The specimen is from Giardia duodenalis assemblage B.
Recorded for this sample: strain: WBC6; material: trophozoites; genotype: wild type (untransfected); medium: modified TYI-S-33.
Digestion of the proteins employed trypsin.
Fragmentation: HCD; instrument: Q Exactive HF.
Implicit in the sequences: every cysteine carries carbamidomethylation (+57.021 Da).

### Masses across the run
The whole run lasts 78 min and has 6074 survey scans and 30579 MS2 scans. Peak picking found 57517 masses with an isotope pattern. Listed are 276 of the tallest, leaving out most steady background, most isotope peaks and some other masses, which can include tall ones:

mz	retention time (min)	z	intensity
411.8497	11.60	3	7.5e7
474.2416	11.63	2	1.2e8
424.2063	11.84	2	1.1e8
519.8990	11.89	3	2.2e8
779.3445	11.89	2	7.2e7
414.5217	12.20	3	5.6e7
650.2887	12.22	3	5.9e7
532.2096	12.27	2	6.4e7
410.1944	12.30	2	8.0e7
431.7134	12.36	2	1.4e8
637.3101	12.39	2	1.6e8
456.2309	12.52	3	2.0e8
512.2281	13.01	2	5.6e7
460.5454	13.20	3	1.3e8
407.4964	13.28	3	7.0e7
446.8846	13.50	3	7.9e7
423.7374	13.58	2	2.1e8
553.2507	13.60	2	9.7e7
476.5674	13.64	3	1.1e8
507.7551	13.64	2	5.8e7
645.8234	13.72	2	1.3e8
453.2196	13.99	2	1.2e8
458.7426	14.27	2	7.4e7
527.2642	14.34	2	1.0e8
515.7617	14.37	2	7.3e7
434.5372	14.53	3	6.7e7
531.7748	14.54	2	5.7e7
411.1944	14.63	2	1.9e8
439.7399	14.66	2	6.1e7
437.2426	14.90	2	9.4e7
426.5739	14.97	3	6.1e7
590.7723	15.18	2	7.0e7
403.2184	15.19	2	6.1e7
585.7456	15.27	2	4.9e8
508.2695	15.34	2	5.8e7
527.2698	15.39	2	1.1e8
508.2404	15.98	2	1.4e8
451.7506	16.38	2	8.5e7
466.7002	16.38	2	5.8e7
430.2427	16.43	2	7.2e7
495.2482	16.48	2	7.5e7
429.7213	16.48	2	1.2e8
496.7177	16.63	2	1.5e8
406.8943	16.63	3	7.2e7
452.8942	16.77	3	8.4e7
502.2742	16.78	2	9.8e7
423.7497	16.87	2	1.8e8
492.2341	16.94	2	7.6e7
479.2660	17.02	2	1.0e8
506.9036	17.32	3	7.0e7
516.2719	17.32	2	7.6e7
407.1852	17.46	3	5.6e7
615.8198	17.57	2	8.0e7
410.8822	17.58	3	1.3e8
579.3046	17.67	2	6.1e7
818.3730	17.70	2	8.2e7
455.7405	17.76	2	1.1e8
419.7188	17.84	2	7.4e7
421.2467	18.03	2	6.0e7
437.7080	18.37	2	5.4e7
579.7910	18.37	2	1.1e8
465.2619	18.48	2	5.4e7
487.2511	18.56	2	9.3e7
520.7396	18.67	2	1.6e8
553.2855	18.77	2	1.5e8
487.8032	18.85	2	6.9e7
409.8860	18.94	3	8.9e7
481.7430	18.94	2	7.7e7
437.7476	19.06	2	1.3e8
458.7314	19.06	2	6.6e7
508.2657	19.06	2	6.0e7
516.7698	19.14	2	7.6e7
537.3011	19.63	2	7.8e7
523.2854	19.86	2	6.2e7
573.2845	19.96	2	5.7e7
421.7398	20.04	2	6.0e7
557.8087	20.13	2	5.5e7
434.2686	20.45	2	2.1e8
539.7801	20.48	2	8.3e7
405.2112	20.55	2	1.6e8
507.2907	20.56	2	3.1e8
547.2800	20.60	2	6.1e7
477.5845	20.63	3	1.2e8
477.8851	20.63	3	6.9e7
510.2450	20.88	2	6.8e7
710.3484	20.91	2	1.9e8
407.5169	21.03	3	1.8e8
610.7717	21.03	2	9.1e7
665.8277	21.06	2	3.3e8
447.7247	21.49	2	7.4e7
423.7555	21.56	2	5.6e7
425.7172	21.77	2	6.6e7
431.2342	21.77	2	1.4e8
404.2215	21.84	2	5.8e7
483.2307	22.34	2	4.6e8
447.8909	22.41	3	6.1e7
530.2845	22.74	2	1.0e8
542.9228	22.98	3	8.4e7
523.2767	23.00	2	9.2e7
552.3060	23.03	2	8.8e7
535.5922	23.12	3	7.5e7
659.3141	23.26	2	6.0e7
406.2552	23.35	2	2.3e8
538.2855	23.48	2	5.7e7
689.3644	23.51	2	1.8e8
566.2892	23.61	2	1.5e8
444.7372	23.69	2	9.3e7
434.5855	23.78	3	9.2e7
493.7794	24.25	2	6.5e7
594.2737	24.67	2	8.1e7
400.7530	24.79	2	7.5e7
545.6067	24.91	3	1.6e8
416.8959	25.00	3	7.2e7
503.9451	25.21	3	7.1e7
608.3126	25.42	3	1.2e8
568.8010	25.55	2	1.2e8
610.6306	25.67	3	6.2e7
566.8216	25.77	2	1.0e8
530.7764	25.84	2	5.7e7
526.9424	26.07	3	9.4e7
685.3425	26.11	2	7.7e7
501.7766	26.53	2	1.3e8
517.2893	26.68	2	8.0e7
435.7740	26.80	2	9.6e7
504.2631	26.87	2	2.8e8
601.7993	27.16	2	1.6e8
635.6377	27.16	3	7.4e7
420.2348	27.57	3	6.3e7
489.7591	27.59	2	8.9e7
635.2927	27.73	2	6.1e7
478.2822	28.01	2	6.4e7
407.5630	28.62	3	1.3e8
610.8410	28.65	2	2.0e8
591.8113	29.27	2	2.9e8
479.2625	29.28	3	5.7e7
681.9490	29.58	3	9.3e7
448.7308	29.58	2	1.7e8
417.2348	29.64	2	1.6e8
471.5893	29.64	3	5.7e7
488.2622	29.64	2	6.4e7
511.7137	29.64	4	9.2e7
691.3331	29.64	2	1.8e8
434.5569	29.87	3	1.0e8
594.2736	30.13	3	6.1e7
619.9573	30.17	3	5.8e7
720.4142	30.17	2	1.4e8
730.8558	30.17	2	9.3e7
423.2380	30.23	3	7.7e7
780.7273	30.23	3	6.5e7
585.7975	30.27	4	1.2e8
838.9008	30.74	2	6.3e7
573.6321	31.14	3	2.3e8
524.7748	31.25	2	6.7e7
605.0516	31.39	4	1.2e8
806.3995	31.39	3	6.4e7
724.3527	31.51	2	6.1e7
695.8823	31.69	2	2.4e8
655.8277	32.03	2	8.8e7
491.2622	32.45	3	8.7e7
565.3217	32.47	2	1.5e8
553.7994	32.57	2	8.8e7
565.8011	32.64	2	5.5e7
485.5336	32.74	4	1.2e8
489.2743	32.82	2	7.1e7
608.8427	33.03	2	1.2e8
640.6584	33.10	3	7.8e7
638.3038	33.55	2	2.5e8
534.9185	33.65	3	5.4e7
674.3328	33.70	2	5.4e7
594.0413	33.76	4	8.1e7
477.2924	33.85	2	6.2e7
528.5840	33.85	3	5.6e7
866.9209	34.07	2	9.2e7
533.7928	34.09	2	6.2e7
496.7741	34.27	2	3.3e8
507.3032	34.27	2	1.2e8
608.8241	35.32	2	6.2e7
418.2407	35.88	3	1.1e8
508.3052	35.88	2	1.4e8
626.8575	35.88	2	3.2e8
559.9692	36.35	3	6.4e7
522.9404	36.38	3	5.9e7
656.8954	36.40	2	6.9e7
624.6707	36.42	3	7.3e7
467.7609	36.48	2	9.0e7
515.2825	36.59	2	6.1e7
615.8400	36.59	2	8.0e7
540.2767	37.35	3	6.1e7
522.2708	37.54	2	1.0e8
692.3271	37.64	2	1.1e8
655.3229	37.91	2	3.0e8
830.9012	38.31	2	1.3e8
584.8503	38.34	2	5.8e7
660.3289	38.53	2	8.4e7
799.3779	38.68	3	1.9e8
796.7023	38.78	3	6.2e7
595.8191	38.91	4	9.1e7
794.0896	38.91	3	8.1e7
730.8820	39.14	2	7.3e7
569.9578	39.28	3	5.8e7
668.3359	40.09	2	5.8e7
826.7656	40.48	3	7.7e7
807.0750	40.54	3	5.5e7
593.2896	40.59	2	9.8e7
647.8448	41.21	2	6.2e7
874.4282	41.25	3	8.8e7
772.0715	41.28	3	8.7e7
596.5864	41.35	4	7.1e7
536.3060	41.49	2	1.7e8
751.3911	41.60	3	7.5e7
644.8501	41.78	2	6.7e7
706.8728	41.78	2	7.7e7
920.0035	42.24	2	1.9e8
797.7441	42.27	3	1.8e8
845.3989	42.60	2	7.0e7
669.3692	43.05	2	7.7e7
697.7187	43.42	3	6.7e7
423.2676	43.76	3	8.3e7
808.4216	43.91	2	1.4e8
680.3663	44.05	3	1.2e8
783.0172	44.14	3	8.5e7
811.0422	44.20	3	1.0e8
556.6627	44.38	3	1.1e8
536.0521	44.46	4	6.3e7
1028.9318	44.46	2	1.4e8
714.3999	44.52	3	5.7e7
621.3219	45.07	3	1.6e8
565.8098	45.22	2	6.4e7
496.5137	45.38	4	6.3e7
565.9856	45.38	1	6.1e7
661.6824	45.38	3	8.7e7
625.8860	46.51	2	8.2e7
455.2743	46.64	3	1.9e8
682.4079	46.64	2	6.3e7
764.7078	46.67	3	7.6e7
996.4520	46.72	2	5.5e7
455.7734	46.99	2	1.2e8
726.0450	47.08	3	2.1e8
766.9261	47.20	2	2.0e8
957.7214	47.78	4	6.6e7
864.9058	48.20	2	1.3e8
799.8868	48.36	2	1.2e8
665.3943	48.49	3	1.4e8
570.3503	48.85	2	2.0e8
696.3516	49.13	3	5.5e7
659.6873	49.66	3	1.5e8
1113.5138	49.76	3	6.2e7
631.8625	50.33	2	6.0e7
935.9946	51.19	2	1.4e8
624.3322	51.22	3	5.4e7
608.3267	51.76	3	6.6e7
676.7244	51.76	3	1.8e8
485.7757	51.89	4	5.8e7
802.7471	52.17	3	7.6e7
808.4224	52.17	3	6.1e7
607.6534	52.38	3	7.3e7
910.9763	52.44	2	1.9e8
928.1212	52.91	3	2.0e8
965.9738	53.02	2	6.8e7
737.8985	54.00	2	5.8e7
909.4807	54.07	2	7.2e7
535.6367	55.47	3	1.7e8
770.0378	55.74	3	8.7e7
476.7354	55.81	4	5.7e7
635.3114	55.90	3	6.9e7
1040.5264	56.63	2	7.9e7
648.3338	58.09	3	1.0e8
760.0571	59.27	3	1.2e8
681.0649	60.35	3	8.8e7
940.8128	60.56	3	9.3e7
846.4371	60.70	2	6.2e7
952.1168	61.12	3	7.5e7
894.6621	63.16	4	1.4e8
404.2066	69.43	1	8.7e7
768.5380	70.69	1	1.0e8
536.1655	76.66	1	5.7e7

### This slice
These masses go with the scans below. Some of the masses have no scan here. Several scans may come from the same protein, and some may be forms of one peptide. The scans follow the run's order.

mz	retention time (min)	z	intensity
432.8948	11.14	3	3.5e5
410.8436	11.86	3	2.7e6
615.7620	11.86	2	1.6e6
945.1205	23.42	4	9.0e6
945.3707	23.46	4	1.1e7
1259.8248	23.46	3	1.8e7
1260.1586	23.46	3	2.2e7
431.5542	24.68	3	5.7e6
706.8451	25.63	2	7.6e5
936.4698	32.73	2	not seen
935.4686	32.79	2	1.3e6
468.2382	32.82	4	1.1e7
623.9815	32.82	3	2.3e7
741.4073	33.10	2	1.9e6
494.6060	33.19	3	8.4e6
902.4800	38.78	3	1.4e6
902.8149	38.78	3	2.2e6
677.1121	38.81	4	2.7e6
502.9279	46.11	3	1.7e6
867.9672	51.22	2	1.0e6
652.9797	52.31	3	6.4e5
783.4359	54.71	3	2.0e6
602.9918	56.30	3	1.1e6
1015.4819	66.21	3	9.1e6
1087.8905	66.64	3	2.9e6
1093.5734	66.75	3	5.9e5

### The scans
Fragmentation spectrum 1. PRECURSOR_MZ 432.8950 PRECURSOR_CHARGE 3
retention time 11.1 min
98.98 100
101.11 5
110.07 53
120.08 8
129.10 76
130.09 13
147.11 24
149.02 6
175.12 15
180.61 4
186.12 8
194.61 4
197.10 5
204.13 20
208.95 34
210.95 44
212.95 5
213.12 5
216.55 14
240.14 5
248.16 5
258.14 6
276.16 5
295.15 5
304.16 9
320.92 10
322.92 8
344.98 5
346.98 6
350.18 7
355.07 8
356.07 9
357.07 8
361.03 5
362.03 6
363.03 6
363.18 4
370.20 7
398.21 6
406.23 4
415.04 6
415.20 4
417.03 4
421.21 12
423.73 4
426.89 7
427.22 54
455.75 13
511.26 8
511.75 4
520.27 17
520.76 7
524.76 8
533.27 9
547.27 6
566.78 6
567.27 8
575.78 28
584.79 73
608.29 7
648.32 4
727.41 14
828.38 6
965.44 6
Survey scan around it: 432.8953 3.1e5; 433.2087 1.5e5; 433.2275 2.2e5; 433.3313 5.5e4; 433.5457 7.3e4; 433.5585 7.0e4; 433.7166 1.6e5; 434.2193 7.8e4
Peak annotations: 147.11 y1 +K; 204.13 y2 +G; 398.21 y4 +GH; 455.75 y8++; 520.27 y9++ +E; 584.79 y10++ +E; 258.14 b2 +KE; 547.27 b9++; 575.78 b10++ +G; 129.10 y1-H2O; 130.09 y1-NH3; 186.12 y2-H2O; 511.26 y9-H2O++; 511.75 y9-NH3++; 240.14 b2-H2O; 566.78 b10-H2O++; 567.27 b10-NH3++; 101.11 a1; 426.89 precursor-H2O+++; 427.22 precursor-NH3+++; 110.07 immonium H
Call: KEEQRVEGHGK (99%)

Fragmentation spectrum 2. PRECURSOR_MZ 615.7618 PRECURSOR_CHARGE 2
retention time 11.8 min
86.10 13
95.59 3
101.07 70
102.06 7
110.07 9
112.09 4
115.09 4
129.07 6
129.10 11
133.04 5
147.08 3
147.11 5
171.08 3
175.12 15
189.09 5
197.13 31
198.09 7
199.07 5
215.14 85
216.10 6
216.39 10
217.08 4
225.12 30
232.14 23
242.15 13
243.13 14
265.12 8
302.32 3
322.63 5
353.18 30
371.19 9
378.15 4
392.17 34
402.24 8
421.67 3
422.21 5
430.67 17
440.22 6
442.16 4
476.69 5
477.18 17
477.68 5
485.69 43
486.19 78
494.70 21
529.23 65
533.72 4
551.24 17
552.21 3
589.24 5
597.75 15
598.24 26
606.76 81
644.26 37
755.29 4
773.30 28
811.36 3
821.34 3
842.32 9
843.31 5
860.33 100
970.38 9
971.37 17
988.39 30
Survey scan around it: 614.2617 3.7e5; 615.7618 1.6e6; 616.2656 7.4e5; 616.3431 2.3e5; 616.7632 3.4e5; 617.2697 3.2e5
Peak annotations: 175.12 y1 +R; 232.14 y2 +G; 392.17 y3 +C; 529.23 y4 +H; 644.26 y5 +D; 322.63 y5++; 773.30 y6 +E; 860.33 y7 +S; 430.67 y7++; 988.39 y8 +Q; 494.70 y8++; 551.24 y9++ +L; 243.13 b2 +EL; 371.19 b3 +Q; 755.29 y6-H2O; 378.15 y6-H2O++; 842.32 y7-H2O; 843.31 y7-NH3; 421.67 y7-H2O++; 970.38 y8-H2O; 971.37 y8-NH3; 485.69 y8-H2O++; 486.19 y8-NH3++; 225.12 b2-H2O; 353.18 b3-H2O; 440.22 b4-H2O; 821.34 b7-H2O; 102.06 a1; 215.14 a2; 606.76 precursor-H2O++; 189.09 int(SE-CO); 198.09 int(QS-H2O); 199.07 int(SE-H2O); 216.10 int(QS); 217.08 int(SE); 242.15 int(LQ); 86.10 immonium L/I; 101.07 immonium Q; 110.07 immonium H; 112.09 immonium R-NH3; 133.04 immonium C(cam)
Call: ELQSEDHCGR (99%)

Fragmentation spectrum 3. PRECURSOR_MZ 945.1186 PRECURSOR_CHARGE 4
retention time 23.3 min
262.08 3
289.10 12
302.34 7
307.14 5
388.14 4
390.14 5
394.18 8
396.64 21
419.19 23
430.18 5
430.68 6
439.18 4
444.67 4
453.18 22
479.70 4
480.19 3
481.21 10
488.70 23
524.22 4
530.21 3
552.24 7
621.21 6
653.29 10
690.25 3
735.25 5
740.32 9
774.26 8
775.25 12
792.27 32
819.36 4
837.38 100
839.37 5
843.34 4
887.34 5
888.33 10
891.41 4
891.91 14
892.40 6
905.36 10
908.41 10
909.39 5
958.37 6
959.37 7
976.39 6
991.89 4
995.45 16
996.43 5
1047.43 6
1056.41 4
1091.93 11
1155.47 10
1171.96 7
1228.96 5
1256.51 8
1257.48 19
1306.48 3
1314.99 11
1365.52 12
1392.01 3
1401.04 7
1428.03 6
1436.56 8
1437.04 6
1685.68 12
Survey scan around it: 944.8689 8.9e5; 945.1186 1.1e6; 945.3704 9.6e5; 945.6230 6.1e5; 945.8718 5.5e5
Peak annotations: 307.14 y2 +CK; 394.18 y3 +S; 481.21 y4 +S; 552.24 y5 +A; 653.29 y6 +T; 740.32 y7 +S; 837.38 y8 +P; 419.19 y8++; 908.41 y9 +A; 995.45 y10 +S; 1155.47 y11 +C; 1256.51 y12 +T; 1685.68 y16; 843.34 y16++; 991.89 y18++ +CH; 1056.41 y19++ +E; 1091.93 y20++ +A; 1171.96 y21++ +C; 1228.96 y22++ +N; 1257.48 y23++ +G; 1314.99 y24++ +D; 1365.52 y25++ +T; 1401.04 y26++ +A; 1436.56 y27++ +A; 289.10 b2 +CQ; 390.14 b3 +T; 621.21 b5 +CA; 735.25 b6 +N; 792.27 b7 +G; 905.36 b8 +L; 976.39 b9 +A; 1047.43 b10 +A; 819.36 y8-H2O; 1306.48 y24-NH3++; 1392.01 y26-H2O++; 1428.03 y27-NH3++; 774.26 b7-H2O; 775.25 b7-NH3; 887.34 b8-H2O; 888.33 b8-NH3; 958.37 b9-H2O; 959.37 b9-NH3; 262.08 int(TC); 430.18 int(PTCA)
Call: CQTCANGLAATDGNCAECHPTCATCSAPSTASSCK selected as M+1 (99%)

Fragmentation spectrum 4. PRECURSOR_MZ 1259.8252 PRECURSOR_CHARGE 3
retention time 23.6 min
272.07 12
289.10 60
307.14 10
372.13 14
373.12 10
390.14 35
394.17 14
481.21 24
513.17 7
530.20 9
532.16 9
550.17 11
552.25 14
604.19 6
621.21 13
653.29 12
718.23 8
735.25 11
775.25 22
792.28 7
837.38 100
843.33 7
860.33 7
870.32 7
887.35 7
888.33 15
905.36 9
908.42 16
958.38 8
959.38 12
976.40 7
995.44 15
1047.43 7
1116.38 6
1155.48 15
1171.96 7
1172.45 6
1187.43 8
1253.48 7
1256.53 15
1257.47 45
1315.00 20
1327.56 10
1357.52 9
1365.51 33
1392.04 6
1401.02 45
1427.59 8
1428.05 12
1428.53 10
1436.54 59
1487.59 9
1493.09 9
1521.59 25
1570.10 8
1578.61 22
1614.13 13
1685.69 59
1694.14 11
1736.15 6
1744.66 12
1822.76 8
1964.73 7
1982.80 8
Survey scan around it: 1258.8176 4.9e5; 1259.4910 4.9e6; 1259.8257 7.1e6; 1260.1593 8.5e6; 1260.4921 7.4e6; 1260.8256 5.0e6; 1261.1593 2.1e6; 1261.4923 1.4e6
Peak annotations: 307.14 y2 +CK; 394.17 y3 +S; 481.21 y4 +S; 552.25 y5 +A; 653.29 y6 +T; 837.38 y8 +PS; 908.42 y9 +A; 995.44 y10 +S; 1155.48 y11 +C; 1256.53 y12 +T; 1327.56 y13 +A; 1487.59 y14 +C; 1685.69 y16 +PT; 1822.76 y17 +H; 1982.80 y18 +C; 1171.96 y21++ +CAE; 1257.47 y23++ +GN; 1315.00 y24++ +D; 1365.51 y25++ +T; 1401.02 y26++ +A; 1436.54 y27++ +A; 1493.09 y28++ +L; 1521.59 y29++ +G; 1578.61 y30++ +N; 1614.13 y31++ +A; 1744.66 y33++ +TC; 289.10 b2 +CQ; 390.14 b3 +T; 550.17 b4 +C; 621.21 b5 +A; 735.25 b6 +N; 792.28 b7 +G; 905.36 b8 +L; 976.40 b9 +A; 1047.43 b10 +A; 1392.04 y26-H2O++; 1428.05 y27-NH3++; 1570.10 y30-NH3++; 1736.15 y33-NH3++; 272.07 b2-NH3; 372.13 b3-H2O; 373.12 b3-NH3; 532.16 b4-H2O; 604.19 b5-NH3; 718.23 b6-NH3; 775.25 b7-NH3; 887.35 b8-H2O; 888.33 b8-NH3; 958.38 b9-H2O; 959.38 b9-NH3; 1253.48 precursor-H2O+++
Call: CQTCANGLAATDGNCAECHPTCATCSAPSTASSCK selected as M+1 (99%)

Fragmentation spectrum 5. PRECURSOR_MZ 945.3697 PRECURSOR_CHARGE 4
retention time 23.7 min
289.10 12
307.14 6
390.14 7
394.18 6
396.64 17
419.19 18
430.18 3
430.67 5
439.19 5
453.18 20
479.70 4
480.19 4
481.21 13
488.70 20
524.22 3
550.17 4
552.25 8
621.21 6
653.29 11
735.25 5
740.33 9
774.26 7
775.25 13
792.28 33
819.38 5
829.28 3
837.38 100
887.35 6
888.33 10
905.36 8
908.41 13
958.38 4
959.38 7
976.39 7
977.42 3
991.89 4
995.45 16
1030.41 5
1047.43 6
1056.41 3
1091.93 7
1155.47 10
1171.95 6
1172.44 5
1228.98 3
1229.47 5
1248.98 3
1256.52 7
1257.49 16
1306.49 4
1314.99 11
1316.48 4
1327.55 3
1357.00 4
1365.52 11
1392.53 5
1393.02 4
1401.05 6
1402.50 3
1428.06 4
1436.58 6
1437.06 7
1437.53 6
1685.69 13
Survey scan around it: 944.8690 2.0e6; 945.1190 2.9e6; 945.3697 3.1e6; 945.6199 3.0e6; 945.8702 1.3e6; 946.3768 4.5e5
Peak annotations: 307.14 y2 +CK; 394.18 y3 +S; 481.21 y4 +S; 552.25 y5 +A; 653.29 y6 +T; 740.33 y7 +S; 837.38 y8 +P; 419.19 y8++; 908.41 y9 +A; 995.45 y10 +S; 1155.47 y11 +C; 1256.52 y12 +T; 1327.55 y13 +A; 1685.69 y16 +PTC; 991.89 y18++ +CH; 1056.41 y19++ +E; 1091.93 y20++ +A; 1171.95 y21++ +C; 1257.49 y23++ +GN; 1314.99 y24++ +D; 1365.52 y25++ +T; 289.10 b2 +CQ; 390.14 b3 +T; 550.17 b4 +C; 621.21 b5 +A; 735.25 b6 +N; 792.28 b7 +G; 905.36 b8 +L; 976.39 b9 +A; 1047.43 b10 +A; 1248.98 y23-NH3++; 1306.49 y24-NH3++; 1357.00 y25-NH3++; 1392.53 y26-NH3++; 774.26 b7-H2O; 775.25 b7-NH3; 887.35 b8-H2O; 888.33 b8-NH3; 958.38 b9-H2O; 959.38 b9-NH3; 1030.41 b10-NH3
Call: CQTCANGLAATDGNCAECHPTCATCSAPSTASSCK selected as M+2 (98%)

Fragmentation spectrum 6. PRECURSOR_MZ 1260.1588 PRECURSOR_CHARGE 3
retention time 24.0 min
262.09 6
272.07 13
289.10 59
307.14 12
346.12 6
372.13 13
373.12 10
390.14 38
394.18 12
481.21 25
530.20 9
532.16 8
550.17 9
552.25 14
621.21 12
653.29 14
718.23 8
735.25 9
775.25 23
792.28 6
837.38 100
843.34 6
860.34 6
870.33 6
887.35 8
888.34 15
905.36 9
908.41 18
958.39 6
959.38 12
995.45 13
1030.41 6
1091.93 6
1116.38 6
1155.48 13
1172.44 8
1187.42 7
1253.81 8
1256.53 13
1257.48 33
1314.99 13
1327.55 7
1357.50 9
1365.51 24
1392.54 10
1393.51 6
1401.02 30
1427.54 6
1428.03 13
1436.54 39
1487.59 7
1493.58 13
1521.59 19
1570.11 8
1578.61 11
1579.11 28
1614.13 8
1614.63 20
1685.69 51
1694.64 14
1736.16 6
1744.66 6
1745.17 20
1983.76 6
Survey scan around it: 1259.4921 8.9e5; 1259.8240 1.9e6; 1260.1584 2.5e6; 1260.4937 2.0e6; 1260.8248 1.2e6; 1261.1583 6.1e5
Peak annotations: 307.14 y2 +CK; 394.18 y3 +S; 481.21 y4 +S; 552.25 y5 +A; 653.29 y6 +T; 837.38 y8 +PS; 908.41 y9 +A; 995.45 y10 +S; 1155.48 y11 +C; 1256.53 y12 +T; 1327.55 y13 +A; 1487.59 y14 +C; 1685.69 y16 +PT; 843.34 y16++; 1091.93 y20++; 1257.48 y23++ +GNC; 1314.99 y24++ +D; 1365.51 y25++ +T; 1401.02 y26++ +A; 1436.54 y27++ +A; 1521.59 y29++ +GL; 1578.61 y30++ +N; 1614.13 y31++ +A; 1744.66 y33++ +TC; 289.10 b2 +CQ; 390.14 b3 +T; 550.17 b4 +C; 621.21 b5 +A; 735.25 b6 +N; 792.28 b7 +G; 905.36 b8 +L; 1392.54 y26-NH3++; 1427.54 y27-H2O++; 1428.03 y27-NH3++; 1570.11 y30-NH3++; 1736.16 y33-NH3++; 272.07 b2-NH3; 372.13 b3-H2O; 373.12 b3-NH3; 532.16 b4-H2O; 718.23 b6-NH3; 775.25 b7-NH3; 887.35 b8-H2O; 888.34 b8-NH3; 958.39 b9-H2O; 959.38 b9-NH3; 1030.41 b10-NH3; 1253.81 precursor-NH3+++; 262.09 int(TC); 346.12 int(CAN); 1579.11 y30++ isotope; 1614.63 y31++ isotope; 1745.17 y33++ isotope
Call: CQTCANGLAATDGNCAECHPTCATCSAPSTASSCK selected as M+2 (99%)

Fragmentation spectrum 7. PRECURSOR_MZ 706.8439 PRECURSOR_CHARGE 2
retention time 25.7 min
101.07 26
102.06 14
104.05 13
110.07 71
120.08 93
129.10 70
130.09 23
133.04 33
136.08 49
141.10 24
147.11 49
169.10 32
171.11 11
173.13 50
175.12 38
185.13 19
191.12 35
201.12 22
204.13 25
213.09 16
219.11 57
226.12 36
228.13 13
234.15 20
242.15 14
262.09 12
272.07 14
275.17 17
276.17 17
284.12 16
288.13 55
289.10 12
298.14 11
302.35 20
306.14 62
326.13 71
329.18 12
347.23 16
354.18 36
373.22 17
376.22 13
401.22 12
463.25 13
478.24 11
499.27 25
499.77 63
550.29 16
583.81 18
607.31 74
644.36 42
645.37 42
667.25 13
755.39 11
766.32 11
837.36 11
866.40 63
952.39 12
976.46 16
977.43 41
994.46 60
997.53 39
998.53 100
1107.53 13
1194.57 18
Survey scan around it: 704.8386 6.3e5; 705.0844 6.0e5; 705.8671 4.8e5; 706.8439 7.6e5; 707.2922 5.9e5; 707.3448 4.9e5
Peak annotations: 147.11 y1 +K; 204.13 y2 +G; 275.17 y3 +A; 376.22 y4 +T; 463.25 y5 +S; 550.29 y6 +S; 607.31 y7 +G; 866.40 y9 +CV; 994.46 y10 +Q; 1194.57 y12 +SI; 219.11 b2 +FA; 306.14 b3 +S; 129.10 y1-H2O; 130.09 y1-NH3; 976.46 y10-H2O; 977.43 y10-NH3; 288.13 b3-H2O; 401.22 b4-H2O; 191.12 a2; 101.07 immonium Q; 120.08 immonium F; 133.04 immonium C(cam)
Call: FASIQCVGSSTAGK (99%)

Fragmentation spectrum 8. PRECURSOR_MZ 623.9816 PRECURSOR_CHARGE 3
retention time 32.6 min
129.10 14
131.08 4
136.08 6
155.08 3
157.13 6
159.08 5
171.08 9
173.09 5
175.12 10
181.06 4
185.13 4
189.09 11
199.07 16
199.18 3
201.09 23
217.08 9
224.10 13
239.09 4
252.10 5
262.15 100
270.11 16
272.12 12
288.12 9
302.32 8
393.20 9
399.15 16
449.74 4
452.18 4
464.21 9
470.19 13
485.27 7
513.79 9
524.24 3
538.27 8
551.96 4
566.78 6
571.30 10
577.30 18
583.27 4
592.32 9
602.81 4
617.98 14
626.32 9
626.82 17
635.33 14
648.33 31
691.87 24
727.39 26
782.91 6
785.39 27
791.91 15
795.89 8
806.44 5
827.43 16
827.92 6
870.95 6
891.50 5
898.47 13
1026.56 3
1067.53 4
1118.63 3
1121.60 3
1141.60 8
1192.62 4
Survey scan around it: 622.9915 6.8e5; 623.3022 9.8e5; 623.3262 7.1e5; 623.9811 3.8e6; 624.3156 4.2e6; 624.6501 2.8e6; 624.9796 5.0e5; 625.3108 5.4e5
Peak annotations: 175.12 y1 +R; 262.15 y2 +S; 464.21 y4 +SD; 577.30 y5 +L; 648.33 y6 +A; 785.39 y7 +H; 393.20 y7++; 898.47 y8 +L; 449.74 y8++; 1026.56 y9 +K; 513.79 y9++; 1141.60 y10 +D; 571.30 y10++; 635.33 y11++ +Q; 691.87 y12++ +L; 727.39 y13++ +A; 791.91 y14++ +E; 827.43 y15++ +A; 551.96 y15+++; 870.95 y16++ +S; 217.08 b2 +ES; 288.12 b3 +A; 626.32 y11-H2O++; 626.82 y11-NH3++; 782.91 y14-H2O++; 199.07 b2-H2O; 270.11 b3-H2O; 399.15 b4-H2O; 470.19 b5-H2O; 583.27 b6-H2O; 1067.53 b10-H2O; 602.81 b11-H2O++; 795.89 b15-H2O++; 189.09 a2; 617.98 precursor-H2O+++; 131.08 int(SA-CO); 157.13 int(AL-CO); 159.08 int(SA); 173.09 int(AE-CO); 185.13 int(AL); 201.09 int(AE); 272.12 int(AEA)
Call: ESAEALQDKLHALSDSR (99%)

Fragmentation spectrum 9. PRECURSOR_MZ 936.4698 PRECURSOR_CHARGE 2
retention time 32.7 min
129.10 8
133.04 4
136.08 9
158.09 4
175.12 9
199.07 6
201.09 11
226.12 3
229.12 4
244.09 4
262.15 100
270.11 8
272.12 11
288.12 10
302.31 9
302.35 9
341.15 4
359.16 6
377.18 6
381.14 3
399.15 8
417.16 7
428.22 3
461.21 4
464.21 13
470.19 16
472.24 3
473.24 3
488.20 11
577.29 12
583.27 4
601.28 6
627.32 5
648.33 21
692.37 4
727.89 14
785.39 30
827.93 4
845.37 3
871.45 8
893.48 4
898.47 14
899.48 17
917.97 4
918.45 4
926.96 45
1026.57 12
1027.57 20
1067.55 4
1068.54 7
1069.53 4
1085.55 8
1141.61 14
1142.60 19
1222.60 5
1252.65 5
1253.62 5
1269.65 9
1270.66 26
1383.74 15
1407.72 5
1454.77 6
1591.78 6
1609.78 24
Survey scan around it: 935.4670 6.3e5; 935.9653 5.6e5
Peak annotations: 175.12 y1 +R; 262.15 y2 +S; 377.18 y3 +D; 464.21 y4 +S; 577.29 y5 +L; 648.33 y6 +A; 785.39 y7 +H; 898.47 y8 +L; 1026.57 y9 +K; 1141.61 y10 +D; 1270.66 y11 +Q(+0.98); 1383.74 y12 +L; 692.37 y12++; 1454.77 y13 +A; 727.89 y13++; 827.93 y15++ +AE; 871.45 y16++ +S; 288.12 b3 +ESA; 417.16 b4 +E; 488.20 b5 +A; 601.28 b6 +L; 845.37 b8 +Q(+0.98)D; 1407.72 b13; 1609.78 b15 +SD; 158.09 y1-NH3; 1252.65 y11-H2O; 1253.62 y11-NH3; 627.32 y11-NH3++; 199.07 b2-H2O; 270.11 b3-H2O; 399.15 b4-H2O; 470.19 b5-H2O; 583.27 b6-H2O; 1068.54 b10-H2O; 1591.78 b15-H2O; 926.96 precursor-H2O++; 201.09 int(AE); 272.12 int(AEA); 359.16 int(SAEA); 899.48 y8 isotope; 1027.57 y9 isotope; 1142.60 y10 isotope
Call: ESAEALQ(+0.98)DKLHALSDSR selected as M+1 (60%); or ESAEALQDKLHALSDSR selected as M+2 (25%)

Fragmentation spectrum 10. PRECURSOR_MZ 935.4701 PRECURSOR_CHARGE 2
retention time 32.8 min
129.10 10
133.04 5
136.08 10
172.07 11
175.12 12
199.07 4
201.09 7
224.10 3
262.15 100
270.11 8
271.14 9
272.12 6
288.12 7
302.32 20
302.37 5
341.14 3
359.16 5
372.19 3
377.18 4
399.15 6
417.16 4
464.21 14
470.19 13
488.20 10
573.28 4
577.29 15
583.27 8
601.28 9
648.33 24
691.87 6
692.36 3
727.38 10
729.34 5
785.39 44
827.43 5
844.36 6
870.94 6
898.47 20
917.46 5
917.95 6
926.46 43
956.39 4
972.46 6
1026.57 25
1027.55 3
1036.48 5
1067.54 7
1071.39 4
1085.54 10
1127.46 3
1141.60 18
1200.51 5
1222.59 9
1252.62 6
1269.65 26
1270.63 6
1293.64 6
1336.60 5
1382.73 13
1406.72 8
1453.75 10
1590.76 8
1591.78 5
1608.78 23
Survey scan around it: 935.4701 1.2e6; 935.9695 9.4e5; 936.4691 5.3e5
Same neutral mass as scan 8, at another charge and at about the same time. Shared peaks include scan 8's y7, y8, y9, y10, y12++, y13++, y15++ and y16++.
Peak annotations: 175.12 y1 +R; 262.15 y2 +S; 377.18 y3 +D; 464.21 y4 +S; 577.29 y5 +L; 648.33 y6 +A; 785.39 y7 +H; 898.47 y8 +L; 1026.57 y9 +K; 1141.60 y10 +D; 1269.65 y11 +Q; 1382.73 y12 +L; 691.87 y12++; 1453.75 y13 +A; 727.38 y13++; 827.43 y15++ +AE; 870.94 y16++ +S; 288.12 b3 +ESA; 417.16 b4 +E; 488.20 b5 +A; 601.28 b6 +L; 729.34 b7 +Q; 844.36 b8 +D; 972.46 b9 +K; 1085.54 b10 +L; 1222.59 b11 +H; 1293.64 b12 +A; 1406.72 b13 +L; 1608.78 b15 +SD; 1252.62 y11-NH3; 199.07 b2-H2O; 270.11 b3-H2O; 399.15 b4-H2O; 470.19 b5-H2O; 583.27 b6-H2O; 1067.54 b10-H2O; 1590.76 b15-H2O; 926.46 precursor-H2O++; 201.09 int(AE); 272.12 int(AEA); 359.16 int(SAEA); 372.19 int(QDK)
Call: ESAEALQDKLHALSDSR (99%)

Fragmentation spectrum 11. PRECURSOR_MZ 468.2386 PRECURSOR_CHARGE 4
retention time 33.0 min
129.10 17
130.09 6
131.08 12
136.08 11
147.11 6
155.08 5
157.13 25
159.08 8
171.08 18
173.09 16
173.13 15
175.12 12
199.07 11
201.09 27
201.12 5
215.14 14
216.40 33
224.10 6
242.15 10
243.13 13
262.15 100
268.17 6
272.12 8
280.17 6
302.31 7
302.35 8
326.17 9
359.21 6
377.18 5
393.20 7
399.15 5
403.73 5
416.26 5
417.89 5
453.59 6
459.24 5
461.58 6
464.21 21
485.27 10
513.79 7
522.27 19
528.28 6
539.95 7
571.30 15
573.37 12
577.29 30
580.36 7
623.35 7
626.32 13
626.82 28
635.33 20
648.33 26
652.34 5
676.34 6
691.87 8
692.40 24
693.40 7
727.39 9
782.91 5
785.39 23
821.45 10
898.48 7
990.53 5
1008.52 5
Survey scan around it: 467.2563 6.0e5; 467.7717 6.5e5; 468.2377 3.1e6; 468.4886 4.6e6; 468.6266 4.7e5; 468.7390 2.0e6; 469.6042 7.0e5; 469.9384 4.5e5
Same neutral mass as scan 10, at another charge and at about the same time. Shared peaks include that scan's y3, y4, y5, y6, y7, y8, y12++ and y13++.
Peak annotations: 175.12 y1 +R; 262.15 y2 +S; 377.18 y3 +D; 464.21 y4 +S; 577.29 y5 +L; 648.33 y6 +A; 785.39 y7 +H; 393.20 y7++; 898.48 y8 +L; 513.79 y9++ +K; 571.30 y10++ +D; 635.33 y11++ +Q; 691.87 y12++ +L; 461.58 y12+++; 727.39 y13++ +A; 485.27 y13+++; 528.28 y14+++ +E; 626.32 y11-H2O++; 626.82 y11-NH3++; 782.91 y14-H2O++; 199.07 b2-H2O; 399.15 b4-H2O; 131.08 int(SA-CO); 159.08 int(SA); 173.09 int(AE-CO); 173.13 int(LS-CO); 201.09 int(AE); 201.12 int(LS); 242.15 int(LQ); 272.12 int(AEA)
Call: ESAEALQDKLHALSDSR (99%)

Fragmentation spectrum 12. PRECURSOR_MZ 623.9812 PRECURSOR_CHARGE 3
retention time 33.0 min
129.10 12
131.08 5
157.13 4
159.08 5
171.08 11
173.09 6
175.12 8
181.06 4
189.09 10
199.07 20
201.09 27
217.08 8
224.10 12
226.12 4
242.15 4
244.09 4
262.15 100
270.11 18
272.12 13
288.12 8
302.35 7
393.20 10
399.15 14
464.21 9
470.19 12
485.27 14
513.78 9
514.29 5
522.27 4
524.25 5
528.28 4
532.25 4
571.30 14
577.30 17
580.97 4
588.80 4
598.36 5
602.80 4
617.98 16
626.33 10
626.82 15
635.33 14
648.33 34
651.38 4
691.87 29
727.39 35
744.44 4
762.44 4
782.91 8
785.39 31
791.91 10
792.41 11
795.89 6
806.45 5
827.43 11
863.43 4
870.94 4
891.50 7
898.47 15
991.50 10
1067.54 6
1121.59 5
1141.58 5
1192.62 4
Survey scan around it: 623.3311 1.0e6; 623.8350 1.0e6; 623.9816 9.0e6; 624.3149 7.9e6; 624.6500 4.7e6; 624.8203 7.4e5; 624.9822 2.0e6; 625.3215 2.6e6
The same precursor as scan 8 and at about the same time. Recurring here: that scan's y10, y10++, y11++, y12++, y13++, y14++, y15++ and y16++.
Peak annotations: 175.12 y1 +R; 262.15 y2 +S; 464.21 y4 +SD; 577.30 y5 +L; 648.33 y6 +A; 785.39 y7 +H; 393.20 y7++; 898.47 y8 +L; 1141.58 y10 +DK; 571.30 y10++; 635.33 y11++ +Q; 691.87 y12++ +L; 727.39 y13++ +A; 791.91 y14++ +E; 528.28 y14+++; 827.43 y15++ +A; 870.94 y16++ +S; 217.08 b2 +ES; 288.12 b3 +A; 626.33 y11-H2O++; 626.82 y11-NH3++; 782.91 y14-H2O++; 199.07 b2-H2O; 270.11 b3-H2O; 399.15 b4-H2O; 470.19 b5-H2O; 1067.54 b10-H2O; 602.80 b11-H2O++; 795.89 b15-H2O++; 189.09 a2; 617.98 precursor-H2O+++; 131.08 int(SA-CO); 159.08 int(SA); 173.09 int(AE-CO); 201.09 int(AE); 242.15 int(LQ); 244.09 int(QD); 272.12 int(AEA); 485.27 int(LQDK); 792.41 y14++ isotope
Call: ESAEALQDKLHALSDSR (99%)

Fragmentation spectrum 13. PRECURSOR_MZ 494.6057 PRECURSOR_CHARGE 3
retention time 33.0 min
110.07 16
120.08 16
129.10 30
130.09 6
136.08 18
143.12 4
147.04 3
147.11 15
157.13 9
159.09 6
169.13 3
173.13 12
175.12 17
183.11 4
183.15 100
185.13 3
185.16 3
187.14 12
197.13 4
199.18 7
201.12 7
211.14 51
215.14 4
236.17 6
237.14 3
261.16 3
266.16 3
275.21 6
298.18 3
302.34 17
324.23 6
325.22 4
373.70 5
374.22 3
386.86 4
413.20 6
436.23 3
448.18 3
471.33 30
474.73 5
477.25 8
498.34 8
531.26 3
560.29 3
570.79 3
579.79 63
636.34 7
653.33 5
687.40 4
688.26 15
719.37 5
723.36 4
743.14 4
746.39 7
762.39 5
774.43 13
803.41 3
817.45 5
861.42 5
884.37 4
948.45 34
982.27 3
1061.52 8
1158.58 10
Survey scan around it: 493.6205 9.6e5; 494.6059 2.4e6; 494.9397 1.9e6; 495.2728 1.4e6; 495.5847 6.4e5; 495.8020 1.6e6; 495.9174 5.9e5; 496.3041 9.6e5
Peak annotations: 147.11 y1 +K; 275.21 y2 +K; 471.33 y4 +PV; 236.17 y4++; 746.39 y6 +CD; 373.70 y6++; 861.42 y7 +D; 948.45 y8 +S; 474.73 y8++; 1061.52 y9 +I; 531.26 y9++; 1158.58 y10 +P; 579.79 y10++; 386.86 y10+++; 636.34 y11++ +I; 211.14 b2 +LP; 324.23 b3 +I; 129.10 y1-H2O; 130.09 y1-NH3; 570.79 y10-H2O++; 183.15 a2; 169.13 int(PV-CO); 173.13 int(IS-CO); 183.11 int(IS-H2O); 197.13 int(PV); 201.12 int(IS); 298.18 int(PIS); 325.22 int(PVK); 413.20 int(PISD); 688.26 int(PISDCD)
Call: LPIPISDCDPVKK (99%)

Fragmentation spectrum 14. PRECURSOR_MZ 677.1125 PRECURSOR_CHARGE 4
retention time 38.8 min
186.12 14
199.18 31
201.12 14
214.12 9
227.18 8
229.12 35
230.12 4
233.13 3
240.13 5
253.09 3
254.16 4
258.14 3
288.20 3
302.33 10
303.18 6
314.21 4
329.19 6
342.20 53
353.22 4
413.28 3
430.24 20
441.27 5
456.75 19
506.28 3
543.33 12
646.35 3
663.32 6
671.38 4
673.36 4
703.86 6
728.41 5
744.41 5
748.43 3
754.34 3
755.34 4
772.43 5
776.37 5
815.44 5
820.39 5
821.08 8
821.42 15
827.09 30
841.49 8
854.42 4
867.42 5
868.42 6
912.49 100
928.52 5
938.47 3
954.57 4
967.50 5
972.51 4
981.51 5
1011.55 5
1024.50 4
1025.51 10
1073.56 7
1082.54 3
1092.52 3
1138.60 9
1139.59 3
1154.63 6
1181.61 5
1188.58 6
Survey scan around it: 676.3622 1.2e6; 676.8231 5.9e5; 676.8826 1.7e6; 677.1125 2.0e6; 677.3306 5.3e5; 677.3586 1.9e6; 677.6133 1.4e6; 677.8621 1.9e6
Peak annotations: 329.19 y3 +GPR; 430.24 y4 +T; 543.33 y5 +I; 671.38 y6 +Q; 772.43 y7 +T; 972.51 y9 +AE; 1073.56 y10 +T; 1188.58 y11 +D; 663.32 y12++ +H; 776.37 y14++ +PE; 827.09 y22+++; 227.18 b2 +II; 841.49 b7; 954.57 b8 +L; 967.50 b17++; 1138.60 b20++ +TQI; 254.16 y2-H2O; 867.42 y16-H2O++; 199.18 a2; 314.21 int(LLS); 728.41 int(PRPTYL)
Call: IIPRPTYLLSPEHDTAETQITGPR (99%)
Probable second peptide in the scan: DLLVPAAGAQELR [z=2] - 229.12 b2; 288.20 y2; 342.20 b3; 441.27 b4; 673.36 y6; 815.44 y8; 912.49 y9

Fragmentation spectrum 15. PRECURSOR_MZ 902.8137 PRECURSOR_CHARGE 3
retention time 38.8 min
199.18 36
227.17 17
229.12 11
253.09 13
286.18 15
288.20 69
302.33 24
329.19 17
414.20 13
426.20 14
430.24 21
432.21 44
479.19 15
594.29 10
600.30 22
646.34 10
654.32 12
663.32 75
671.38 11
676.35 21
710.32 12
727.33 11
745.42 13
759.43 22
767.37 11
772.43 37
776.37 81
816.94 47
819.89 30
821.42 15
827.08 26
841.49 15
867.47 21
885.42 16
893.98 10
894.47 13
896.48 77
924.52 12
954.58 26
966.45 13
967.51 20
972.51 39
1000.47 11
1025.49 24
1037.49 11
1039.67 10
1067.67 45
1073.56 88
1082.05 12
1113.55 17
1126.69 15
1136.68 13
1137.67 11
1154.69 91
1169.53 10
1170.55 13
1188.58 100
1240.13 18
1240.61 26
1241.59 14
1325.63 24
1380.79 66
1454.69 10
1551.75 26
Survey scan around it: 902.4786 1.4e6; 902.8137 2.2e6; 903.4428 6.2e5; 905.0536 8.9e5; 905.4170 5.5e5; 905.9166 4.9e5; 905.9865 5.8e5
Peak annotations: 329.19 y3 +GPR; 430.24 y4 +T; 671.38 y6 +QI; 772.43 y7 +T; 972.51 y9 +AE; 1073.56 y10 +T; 1188.58 y11 +D; 1325.63 y12 +H; 663.32 y12++; 1454.69 y13 +E; 1551.75 y14 +P; 776.37 y14++; 819.89 y15++ +S; 1113.55 y20++; 1240.13 y22++ +PR; 227.17 b2 +II; 841.49 b7; 954.58 b8 +L; 1067.67 b9 +L; 1154.69 b10 +S; 1380.79 b12 +PE; 759.43 b13++ +H; 816.94 b14++ +D; 867.47 b15++ +T; 967.51 b17++ +AE; 1082.05 b19++ +TQ; 654.32 y12-H2O++; 767.37 y14-H2O++; 1136.68 b10-H2O; 1137.67 b10-NH3; 893.98 b16-H2O++; 894.47 b16-NH3++; 199.18 a2; 1039.67 a9; 1126.69 a10; 896.48 precursor-H2O+++; 253.09 int(HD); 479.19 int(PEHD)
Call: IIPRPTYLLSPEHDTAETQITGPR selected as M+1 (99%)

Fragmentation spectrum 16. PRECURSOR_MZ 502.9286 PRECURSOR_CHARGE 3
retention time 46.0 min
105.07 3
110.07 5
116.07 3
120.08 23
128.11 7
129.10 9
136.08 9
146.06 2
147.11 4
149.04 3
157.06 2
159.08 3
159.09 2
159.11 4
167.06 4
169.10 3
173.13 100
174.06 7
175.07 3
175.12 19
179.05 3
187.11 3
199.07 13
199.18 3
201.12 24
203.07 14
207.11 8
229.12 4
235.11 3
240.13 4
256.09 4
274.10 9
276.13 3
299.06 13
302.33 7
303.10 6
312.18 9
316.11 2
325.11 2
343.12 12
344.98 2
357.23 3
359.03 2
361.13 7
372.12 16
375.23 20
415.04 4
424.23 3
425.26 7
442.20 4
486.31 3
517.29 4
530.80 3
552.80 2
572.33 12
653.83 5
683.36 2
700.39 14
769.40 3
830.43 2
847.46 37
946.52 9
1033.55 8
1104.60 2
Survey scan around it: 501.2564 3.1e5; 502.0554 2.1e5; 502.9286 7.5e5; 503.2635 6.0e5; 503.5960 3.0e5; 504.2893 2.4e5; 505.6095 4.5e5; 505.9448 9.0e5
Peak annotations: 175.12 y1 +R; 312.18 y2 +H; 425.26 y3 +L; 572.33 y4 +F; 700.39 y5 +Q; 847.46 y6 +F; 424.23 y6++; 946.52 y7 +V; 1033.55 y8 +S; 517.29 y8++; 1104.60 y9 +A; 552.80 y9++; 653.83 y11++ +SD; 201.12 b2 +SI; 683.36 y5-NH3; 830.43 y6-NH3; 173.13 a2; 159.08 int(AS); 159.11 int(SV-CO); 169.10 int(SV-H2O); 175.07 int(SD-CO); 187.11 int(SV); 203.07 int(SD); 276.13 int(FQ); 361.13 int(SDAS); 110.07 immonium H; 120.08 immonium F
Call: SISDASVFQFLHR (99%)

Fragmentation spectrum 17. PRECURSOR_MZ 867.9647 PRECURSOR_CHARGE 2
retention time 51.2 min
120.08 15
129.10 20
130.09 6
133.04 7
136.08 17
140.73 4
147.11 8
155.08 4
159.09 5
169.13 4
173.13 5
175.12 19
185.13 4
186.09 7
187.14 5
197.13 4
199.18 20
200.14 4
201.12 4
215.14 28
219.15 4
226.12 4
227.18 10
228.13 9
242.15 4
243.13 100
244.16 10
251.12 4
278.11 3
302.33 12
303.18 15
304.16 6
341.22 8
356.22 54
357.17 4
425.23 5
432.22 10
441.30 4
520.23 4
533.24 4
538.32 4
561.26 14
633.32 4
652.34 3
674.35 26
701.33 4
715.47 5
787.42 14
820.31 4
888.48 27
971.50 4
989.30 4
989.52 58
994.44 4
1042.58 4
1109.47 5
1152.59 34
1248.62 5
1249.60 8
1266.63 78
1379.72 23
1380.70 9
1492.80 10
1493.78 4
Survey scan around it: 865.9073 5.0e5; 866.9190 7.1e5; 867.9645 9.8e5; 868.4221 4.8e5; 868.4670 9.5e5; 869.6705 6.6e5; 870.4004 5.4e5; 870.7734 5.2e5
Peak annotations: 175.12 y1 +R; 303.18 y2 +Q; 432.22 y3 +E; 561.26 y4 +E; 674.35 y5 +L; 888.48 y7 +TL; 989.52 y8 +T; 1152.59 y9 +Y; 1266.63 y10 +N; 1379.72 y11 +I; 1492.80 y12 +L; 243.13 b2 +LE; 356.22 b3 +L; 1248.62 y10-H2O; 1249.60 y10-NH3; 215.14 a2; 199.18 int(LI-CO); 200.14 int(IN-CO); 227.18 int(LI); 228.13 int(IN); 278.11 int(NY); 341.22 int(LIN); 136.08 immonium Y
Call: LELINYTTLLEEQR (99%)

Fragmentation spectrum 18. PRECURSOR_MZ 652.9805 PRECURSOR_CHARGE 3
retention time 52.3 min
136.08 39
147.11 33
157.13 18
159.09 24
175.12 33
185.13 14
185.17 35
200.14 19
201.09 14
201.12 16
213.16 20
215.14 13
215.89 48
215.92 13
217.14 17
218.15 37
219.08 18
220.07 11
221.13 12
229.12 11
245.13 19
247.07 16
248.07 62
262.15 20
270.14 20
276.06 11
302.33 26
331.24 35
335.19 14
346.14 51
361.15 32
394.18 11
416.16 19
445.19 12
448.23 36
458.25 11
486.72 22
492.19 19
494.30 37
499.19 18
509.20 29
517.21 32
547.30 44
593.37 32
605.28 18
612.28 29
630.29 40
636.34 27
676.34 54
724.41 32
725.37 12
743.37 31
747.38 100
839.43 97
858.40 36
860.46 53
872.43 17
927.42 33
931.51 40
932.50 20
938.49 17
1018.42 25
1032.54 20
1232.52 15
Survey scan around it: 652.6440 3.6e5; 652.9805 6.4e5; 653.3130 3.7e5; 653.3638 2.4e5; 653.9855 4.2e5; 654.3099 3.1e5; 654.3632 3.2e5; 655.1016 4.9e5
Peak annotations: 147.11 y1 +K; 218.15 y2 +A; 331.24 y3 +I; 494.30 y4 +Y; 593.37 y5 +V; 724.41 y6 +M; 839.43 y7 +D; 938.49 y8 +V; 416.16 b3 +DYH; 517.21 b4 +T; 630.29 b5 +L; 743.37 b6 +L; 858.40 b7 +D; 1018.42 b8 +C; 1232.52 b10 +VD; 200.14 y2-H2O; 201.12 y2-NH3; 499.19 b4-H2O; 612.28 b5-H2O; 346.14 int(VDM); 394.18 int(MVY); 509.20 int(DMVY); 136.08 immonium Y
Call: DYHTLLDCVDMVYIAK selected as M+1 (99%)

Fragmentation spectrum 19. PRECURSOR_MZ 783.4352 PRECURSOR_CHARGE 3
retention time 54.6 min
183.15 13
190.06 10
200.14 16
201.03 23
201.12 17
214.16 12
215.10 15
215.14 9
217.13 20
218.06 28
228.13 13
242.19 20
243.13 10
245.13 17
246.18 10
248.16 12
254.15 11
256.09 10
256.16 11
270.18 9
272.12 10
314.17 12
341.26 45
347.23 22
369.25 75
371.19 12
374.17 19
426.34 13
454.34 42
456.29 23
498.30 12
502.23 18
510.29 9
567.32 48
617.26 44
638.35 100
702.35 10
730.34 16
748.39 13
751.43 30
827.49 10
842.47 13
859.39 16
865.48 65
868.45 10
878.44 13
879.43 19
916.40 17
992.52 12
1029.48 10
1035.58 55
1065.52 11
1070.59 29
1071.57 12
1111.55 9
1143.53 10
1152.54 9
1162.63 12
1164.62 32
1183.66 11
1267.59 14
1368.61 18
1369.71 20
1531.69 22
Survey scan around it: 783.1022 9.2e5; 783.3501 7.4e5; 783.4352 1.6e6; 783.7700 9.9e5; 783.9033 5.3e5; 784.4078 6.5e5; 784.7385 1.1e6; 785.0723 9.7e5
Peak annotations: 246.18 y2 +VK; 347.23 y3 +T; 510.29 y4 +Y; 567.32 y5 +G; 638.35 y6 +A; 751.43 y7 +I; 865.48 y8 +N; 1035.58 y10 +GL; 1164.62 y11 +E; 242.19 b2 +IK; 341.26 b3 +V; 454.34 b4 +I; 827.49 b7 +PFE; 1070.59 b9 +QD; 1183.66 b10 +L; 992.52 b18-NH3++; 426.34 a4; 200.14 int(LN-CO); 201.12 int(TV); 215.14 int(LE-CO); 217.13 int(PF-CO); 228.13 int(LN); 243.13 int(LE); 245.13 int(PF); 374.17 int(PFE); 502.23 int(PFEQ); 617.26 int(PFEQD); 730.34 int(PFEQDL)
Call: IKVIPFEQDLEGLNIAGYTVK selected as M+1 (99%)

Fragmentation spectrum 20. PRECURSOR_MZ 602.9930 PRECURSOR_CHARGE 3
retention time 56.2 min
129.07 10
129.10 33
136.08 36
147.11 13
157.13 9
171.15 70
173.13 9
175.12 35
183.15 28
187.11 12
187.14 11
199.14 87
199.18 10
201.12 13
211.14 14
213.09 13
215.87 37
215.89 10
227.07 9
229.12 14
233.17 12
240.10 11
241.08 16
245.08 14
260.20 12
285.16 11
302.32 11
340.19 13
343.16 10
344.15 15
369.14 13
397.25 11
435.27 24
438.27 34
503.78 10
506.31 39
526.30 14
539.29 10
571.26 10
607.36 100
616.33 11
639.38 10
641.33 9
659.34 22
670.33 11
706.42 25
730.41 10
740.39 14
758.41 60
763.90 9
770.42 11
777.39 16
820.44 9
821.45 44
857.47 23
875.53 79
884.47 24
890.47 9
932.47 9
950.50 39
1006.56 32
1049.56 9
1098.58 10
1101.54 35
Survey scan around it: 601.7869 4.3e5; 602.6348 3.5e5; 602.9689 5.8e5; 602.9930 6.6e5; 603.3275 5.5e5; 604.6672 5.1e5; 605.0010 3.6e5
Peak annotations: 175.12 y1 +R; 435.27 y3 +FL; 506.31 y4 +A; 607.36 y5 +T; 706.42 y6 +V; 821.45 y7 +D; 950.50 y8 +E; 1049.56 y9 +V; 659.34 b7; 758.41 b8 +V; 857.47 b9 +V; 1101.54 b11 +ED; 641.33 b7-H2O; 740.39 b8-H2O; 730.41 a8; 344.15 int(VED)
Call: KASIGDSVVEDVTAFLR (99%)

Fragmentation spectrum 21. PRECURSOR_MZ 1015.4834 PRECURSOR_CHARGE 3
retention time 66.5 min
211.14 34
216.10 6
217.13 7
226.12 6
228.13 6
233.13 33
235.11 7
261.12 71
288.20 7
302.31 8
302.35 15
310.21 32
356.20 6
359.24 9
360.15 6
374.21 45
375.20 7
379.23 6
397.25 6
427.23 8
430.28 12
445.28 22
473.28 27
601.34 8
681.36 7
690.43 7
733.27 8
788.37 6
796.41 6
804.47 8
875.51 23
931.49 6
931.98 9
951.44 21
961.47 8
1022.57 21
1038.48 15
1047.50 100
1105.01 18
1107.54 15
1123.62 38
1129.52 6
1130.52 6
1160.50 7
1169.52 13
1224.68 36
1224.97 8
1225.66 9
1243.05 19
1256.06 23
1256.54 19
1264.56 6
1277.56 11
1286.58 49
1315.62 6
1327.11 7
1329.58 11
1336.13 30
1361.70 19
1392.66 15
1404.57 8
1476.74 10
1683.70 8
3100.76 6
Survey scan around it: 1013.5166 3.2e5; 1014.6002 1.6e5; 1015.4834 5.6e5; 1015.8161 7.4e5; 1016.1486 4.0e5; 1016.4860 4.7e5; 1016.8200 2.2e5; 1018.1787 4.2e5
Peak annotations: 288.20 y2 +LR; 359.24 y3 +A; 430.28 y4 +A; 690.43 y6 +FL; 804.47 y7 +N; 875.51 y8 +A; 1022.57 y9 +F; 1123.62 y10 +T; 1224.68 y11 +T; 681.36 y12++ +H; 1476.74 y13 +D; 1047.50 y18++; 1105.01 y19++ +D; 1169.52 y20++ +E; 1243.05 y21++ +F; 1286.58 y22++ +S; 1336.13 y23++ +V; 1392.66 y24++ +I; 261.12 b2 +YP; 374.21 b3 +I; 473.28 b4 +V; 951.44 b8; 1683.70 b14; 1038.48 y18-H2O++; 1277.56 y22-H2O++; 1327.11 y23-H2O++; 356.20 b3-H2O; 233.13 a2; 445.28 a4; 211.14 int(PI); 235.11 int(SF); 310.21 int(PIV); 360.15 int(DPF); 375.20 int(NFL); 733.27 int(PFDEED)
Call: YPIVSFEDPFDEEDHTTFANFLAALR (99%)

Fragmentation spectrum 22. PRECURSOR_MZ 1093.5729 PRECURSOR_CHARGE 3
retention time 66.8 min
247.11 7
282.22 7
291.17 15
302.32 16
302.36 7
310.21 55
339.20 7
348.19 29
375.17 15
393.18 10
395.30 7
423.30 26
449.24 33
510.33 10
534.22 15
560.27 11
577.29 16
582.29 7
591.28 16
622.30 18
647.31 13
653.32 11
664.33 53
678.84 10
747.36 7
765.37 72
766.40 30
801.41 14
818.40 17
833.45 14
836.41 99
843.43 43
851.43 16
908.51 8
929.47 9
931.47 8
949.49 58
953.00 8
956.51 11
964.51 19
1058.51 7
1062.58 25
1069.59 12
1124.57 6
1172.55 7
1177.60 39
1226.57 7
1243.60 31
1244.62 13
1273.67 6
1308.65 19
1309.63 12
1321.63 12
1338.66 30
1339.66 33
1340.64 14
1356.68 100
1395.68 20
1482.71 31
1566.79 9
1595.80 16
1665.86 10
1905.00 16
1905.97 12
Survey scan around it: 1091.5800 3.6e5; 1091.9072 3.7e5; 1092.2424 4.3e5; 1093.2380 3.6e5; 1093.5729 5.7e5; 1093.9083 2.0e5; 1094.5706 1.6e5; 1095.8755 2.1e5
Peak annotations: 291.17 y3 +SGK; 348.19 y4 +G; 449.24 y5 +T; 577.29 y6 +Q; 664.33 y7 +S; 765.37 y8 +T; 836.41 y9 +A; 949.49 y10 +L; 1062.58 y11 +L; 1177.60 y12 +D; 1308.65 y13 +M; 1395.68 y14 +S; 1482.71 y15 +S; 1595.80 y16 +L; 393.18 b3 +YTQ; 591.28 b5 +PT; 801.41 b7 +PI; 929.47 b8 +Q; 1058.51 b9 +E; 1172.55 b10 +N; 1243.60 b11 +A; 1356.68 b12 +I; 560.27 y6-NH3; 747.36 y8-H2O; 818.40 y9-H2O; 931.47 y10-H2O; 247.11 b2-H2O; 375.17 b3-H2O; 1226.57 b11-NH3; 1338.66 b12-H2O; 1339.66 b12-NH3; 339.20 int(PIQ); 582.29 int(PIQEN); 653.32 int(PIQENA)
Call: YTQPTPIQENAIP(+15.99)LVLSSMDLLATSQTGSGK selected as M+2 (85%); or YTQPTPIQENAIPLVLSSM(+15.99)DLLATSQTGSGK selected as M+2 (5%)

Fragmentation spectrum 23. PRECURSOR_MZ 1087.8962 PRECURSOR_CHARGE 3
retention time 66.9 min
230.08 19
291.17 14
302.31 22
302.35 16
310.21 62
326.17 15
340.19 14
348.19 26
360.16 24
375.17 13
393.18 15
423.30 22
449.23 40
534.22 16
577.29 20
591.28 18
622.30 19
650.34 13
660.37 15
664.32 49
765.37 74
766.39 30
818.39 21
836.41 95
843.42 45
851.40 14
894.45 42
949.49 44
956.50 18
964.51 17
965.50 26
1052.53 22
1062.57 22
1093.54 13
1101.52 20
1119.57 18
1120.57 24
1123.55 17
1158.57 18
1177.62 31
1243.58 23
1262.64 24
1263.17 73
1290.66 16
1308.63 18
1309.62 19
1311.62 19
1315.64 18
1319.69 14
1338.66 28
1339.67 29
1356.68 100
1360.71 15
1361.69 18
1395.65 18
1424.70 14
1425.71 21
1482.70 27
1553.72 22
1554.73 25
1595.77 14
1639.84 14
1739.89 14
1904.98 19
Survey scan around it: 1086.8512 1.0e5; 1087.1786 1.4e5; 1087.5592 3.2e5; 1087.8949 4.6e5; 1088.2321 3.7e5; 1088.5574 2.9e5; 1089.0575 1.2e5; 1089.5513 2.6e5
Peak annotations: 291.17 y3 +SGK; 348.19 y4 +G; 449.23 y5 +T; 577.29 y6 +Q; 664.32 y7 +S; 765.37 y8 +T; 836.41 y9 +A; 949.49 y10 +L; 1062.57 y11 +L; 1177.62 y12 +D; 1308.63 y13 +M; 1482.70 y15 +SS; 1595.77 y16 +L; 1904.98 y19 +PLV; 393.18 b3 +YTQ; 591.28 b5 +PT; 1243.58 b11; 1356.68 b12 +I; 818.39 y9-H2O; 375.17 b3-H2O; 1338.66 b12-H2O; 1339.67 b12-NH3; 310.21 int(PLV); 360.16 int(MDL); 423.30 int(IPLV)
Call: YTQPTPIQENAIPLVLSSMDLLATSQTGSGK selected as M+1 (99%)

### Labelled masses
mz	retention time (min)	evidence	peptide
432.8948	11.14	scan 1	KEEQRVEGHGK
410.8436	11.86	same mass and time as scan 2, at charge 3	ELQSEDHCGR
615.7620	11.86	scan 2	ELQSEDHCGR
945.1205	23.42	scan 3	CQTCANGLAATDGNCAECHPTCATCSAPSTASSCK selected as M+1
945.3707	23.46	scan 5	CQTCANGLAATDGNCAECHPTCATCSAPSTASSCK selected as M+2
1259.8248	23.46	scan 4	CQTCANGLAATDGNCAECHPTCATCSAPSTASSCK selected as M+1
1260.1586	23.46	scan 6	CQTCANGLAATDGNCAECHPTCATCSAPSTASSCK selected as M+2
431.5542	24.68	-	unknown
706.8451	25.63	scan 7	FASIQCVGSSTAGK
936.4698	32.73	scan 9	ESAEALQ(+0.98)DKLHALSDSR selected as M+1 (uncertain)
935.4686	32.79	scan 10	ESAEALQDKLHALSDSR
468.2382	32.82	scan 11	ESAEALQDKLHALSDSR
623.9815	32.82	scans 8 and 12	ESAEALQDKLHALSDSR
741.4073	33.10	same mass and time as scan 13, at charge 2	LPIPISDCDPVKK
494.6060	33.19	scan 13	LPIPISDCDPVKK
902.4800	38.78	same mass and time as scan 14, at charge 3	IIPRPTYLLSPEHDTAETQITGPR
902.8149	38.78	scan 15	IIPRPTYLLSPEHDTAETQITGPR selected as M+1
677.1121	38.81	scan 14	IIPRPTYLLSPEHDTAETQITGPR
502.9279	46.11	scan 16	SISDASVFQFLHR
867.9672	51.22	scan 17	LELINYTTLLEEQR
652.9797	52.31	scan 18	DYHTLLDCVDMVYIAK selected as M+1
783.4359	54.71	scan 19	IKVIPFEQDLEGLNIAGYTVK selected as M+1
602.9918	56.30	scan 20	KASIGDSVVEDVTAFLR
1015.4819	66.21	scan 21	YPIVSFEDPFDEEDHTTFANFLAALR
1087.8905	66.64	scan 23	YTQPTPIQENAIPLVLSSMDLLATSQTGSGK selected as M+1
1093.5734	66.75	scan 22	YTQPTPIQENAIP(+15.99)LVLSSMDLLATSQTGSGK selected as M+2 (site uncertain)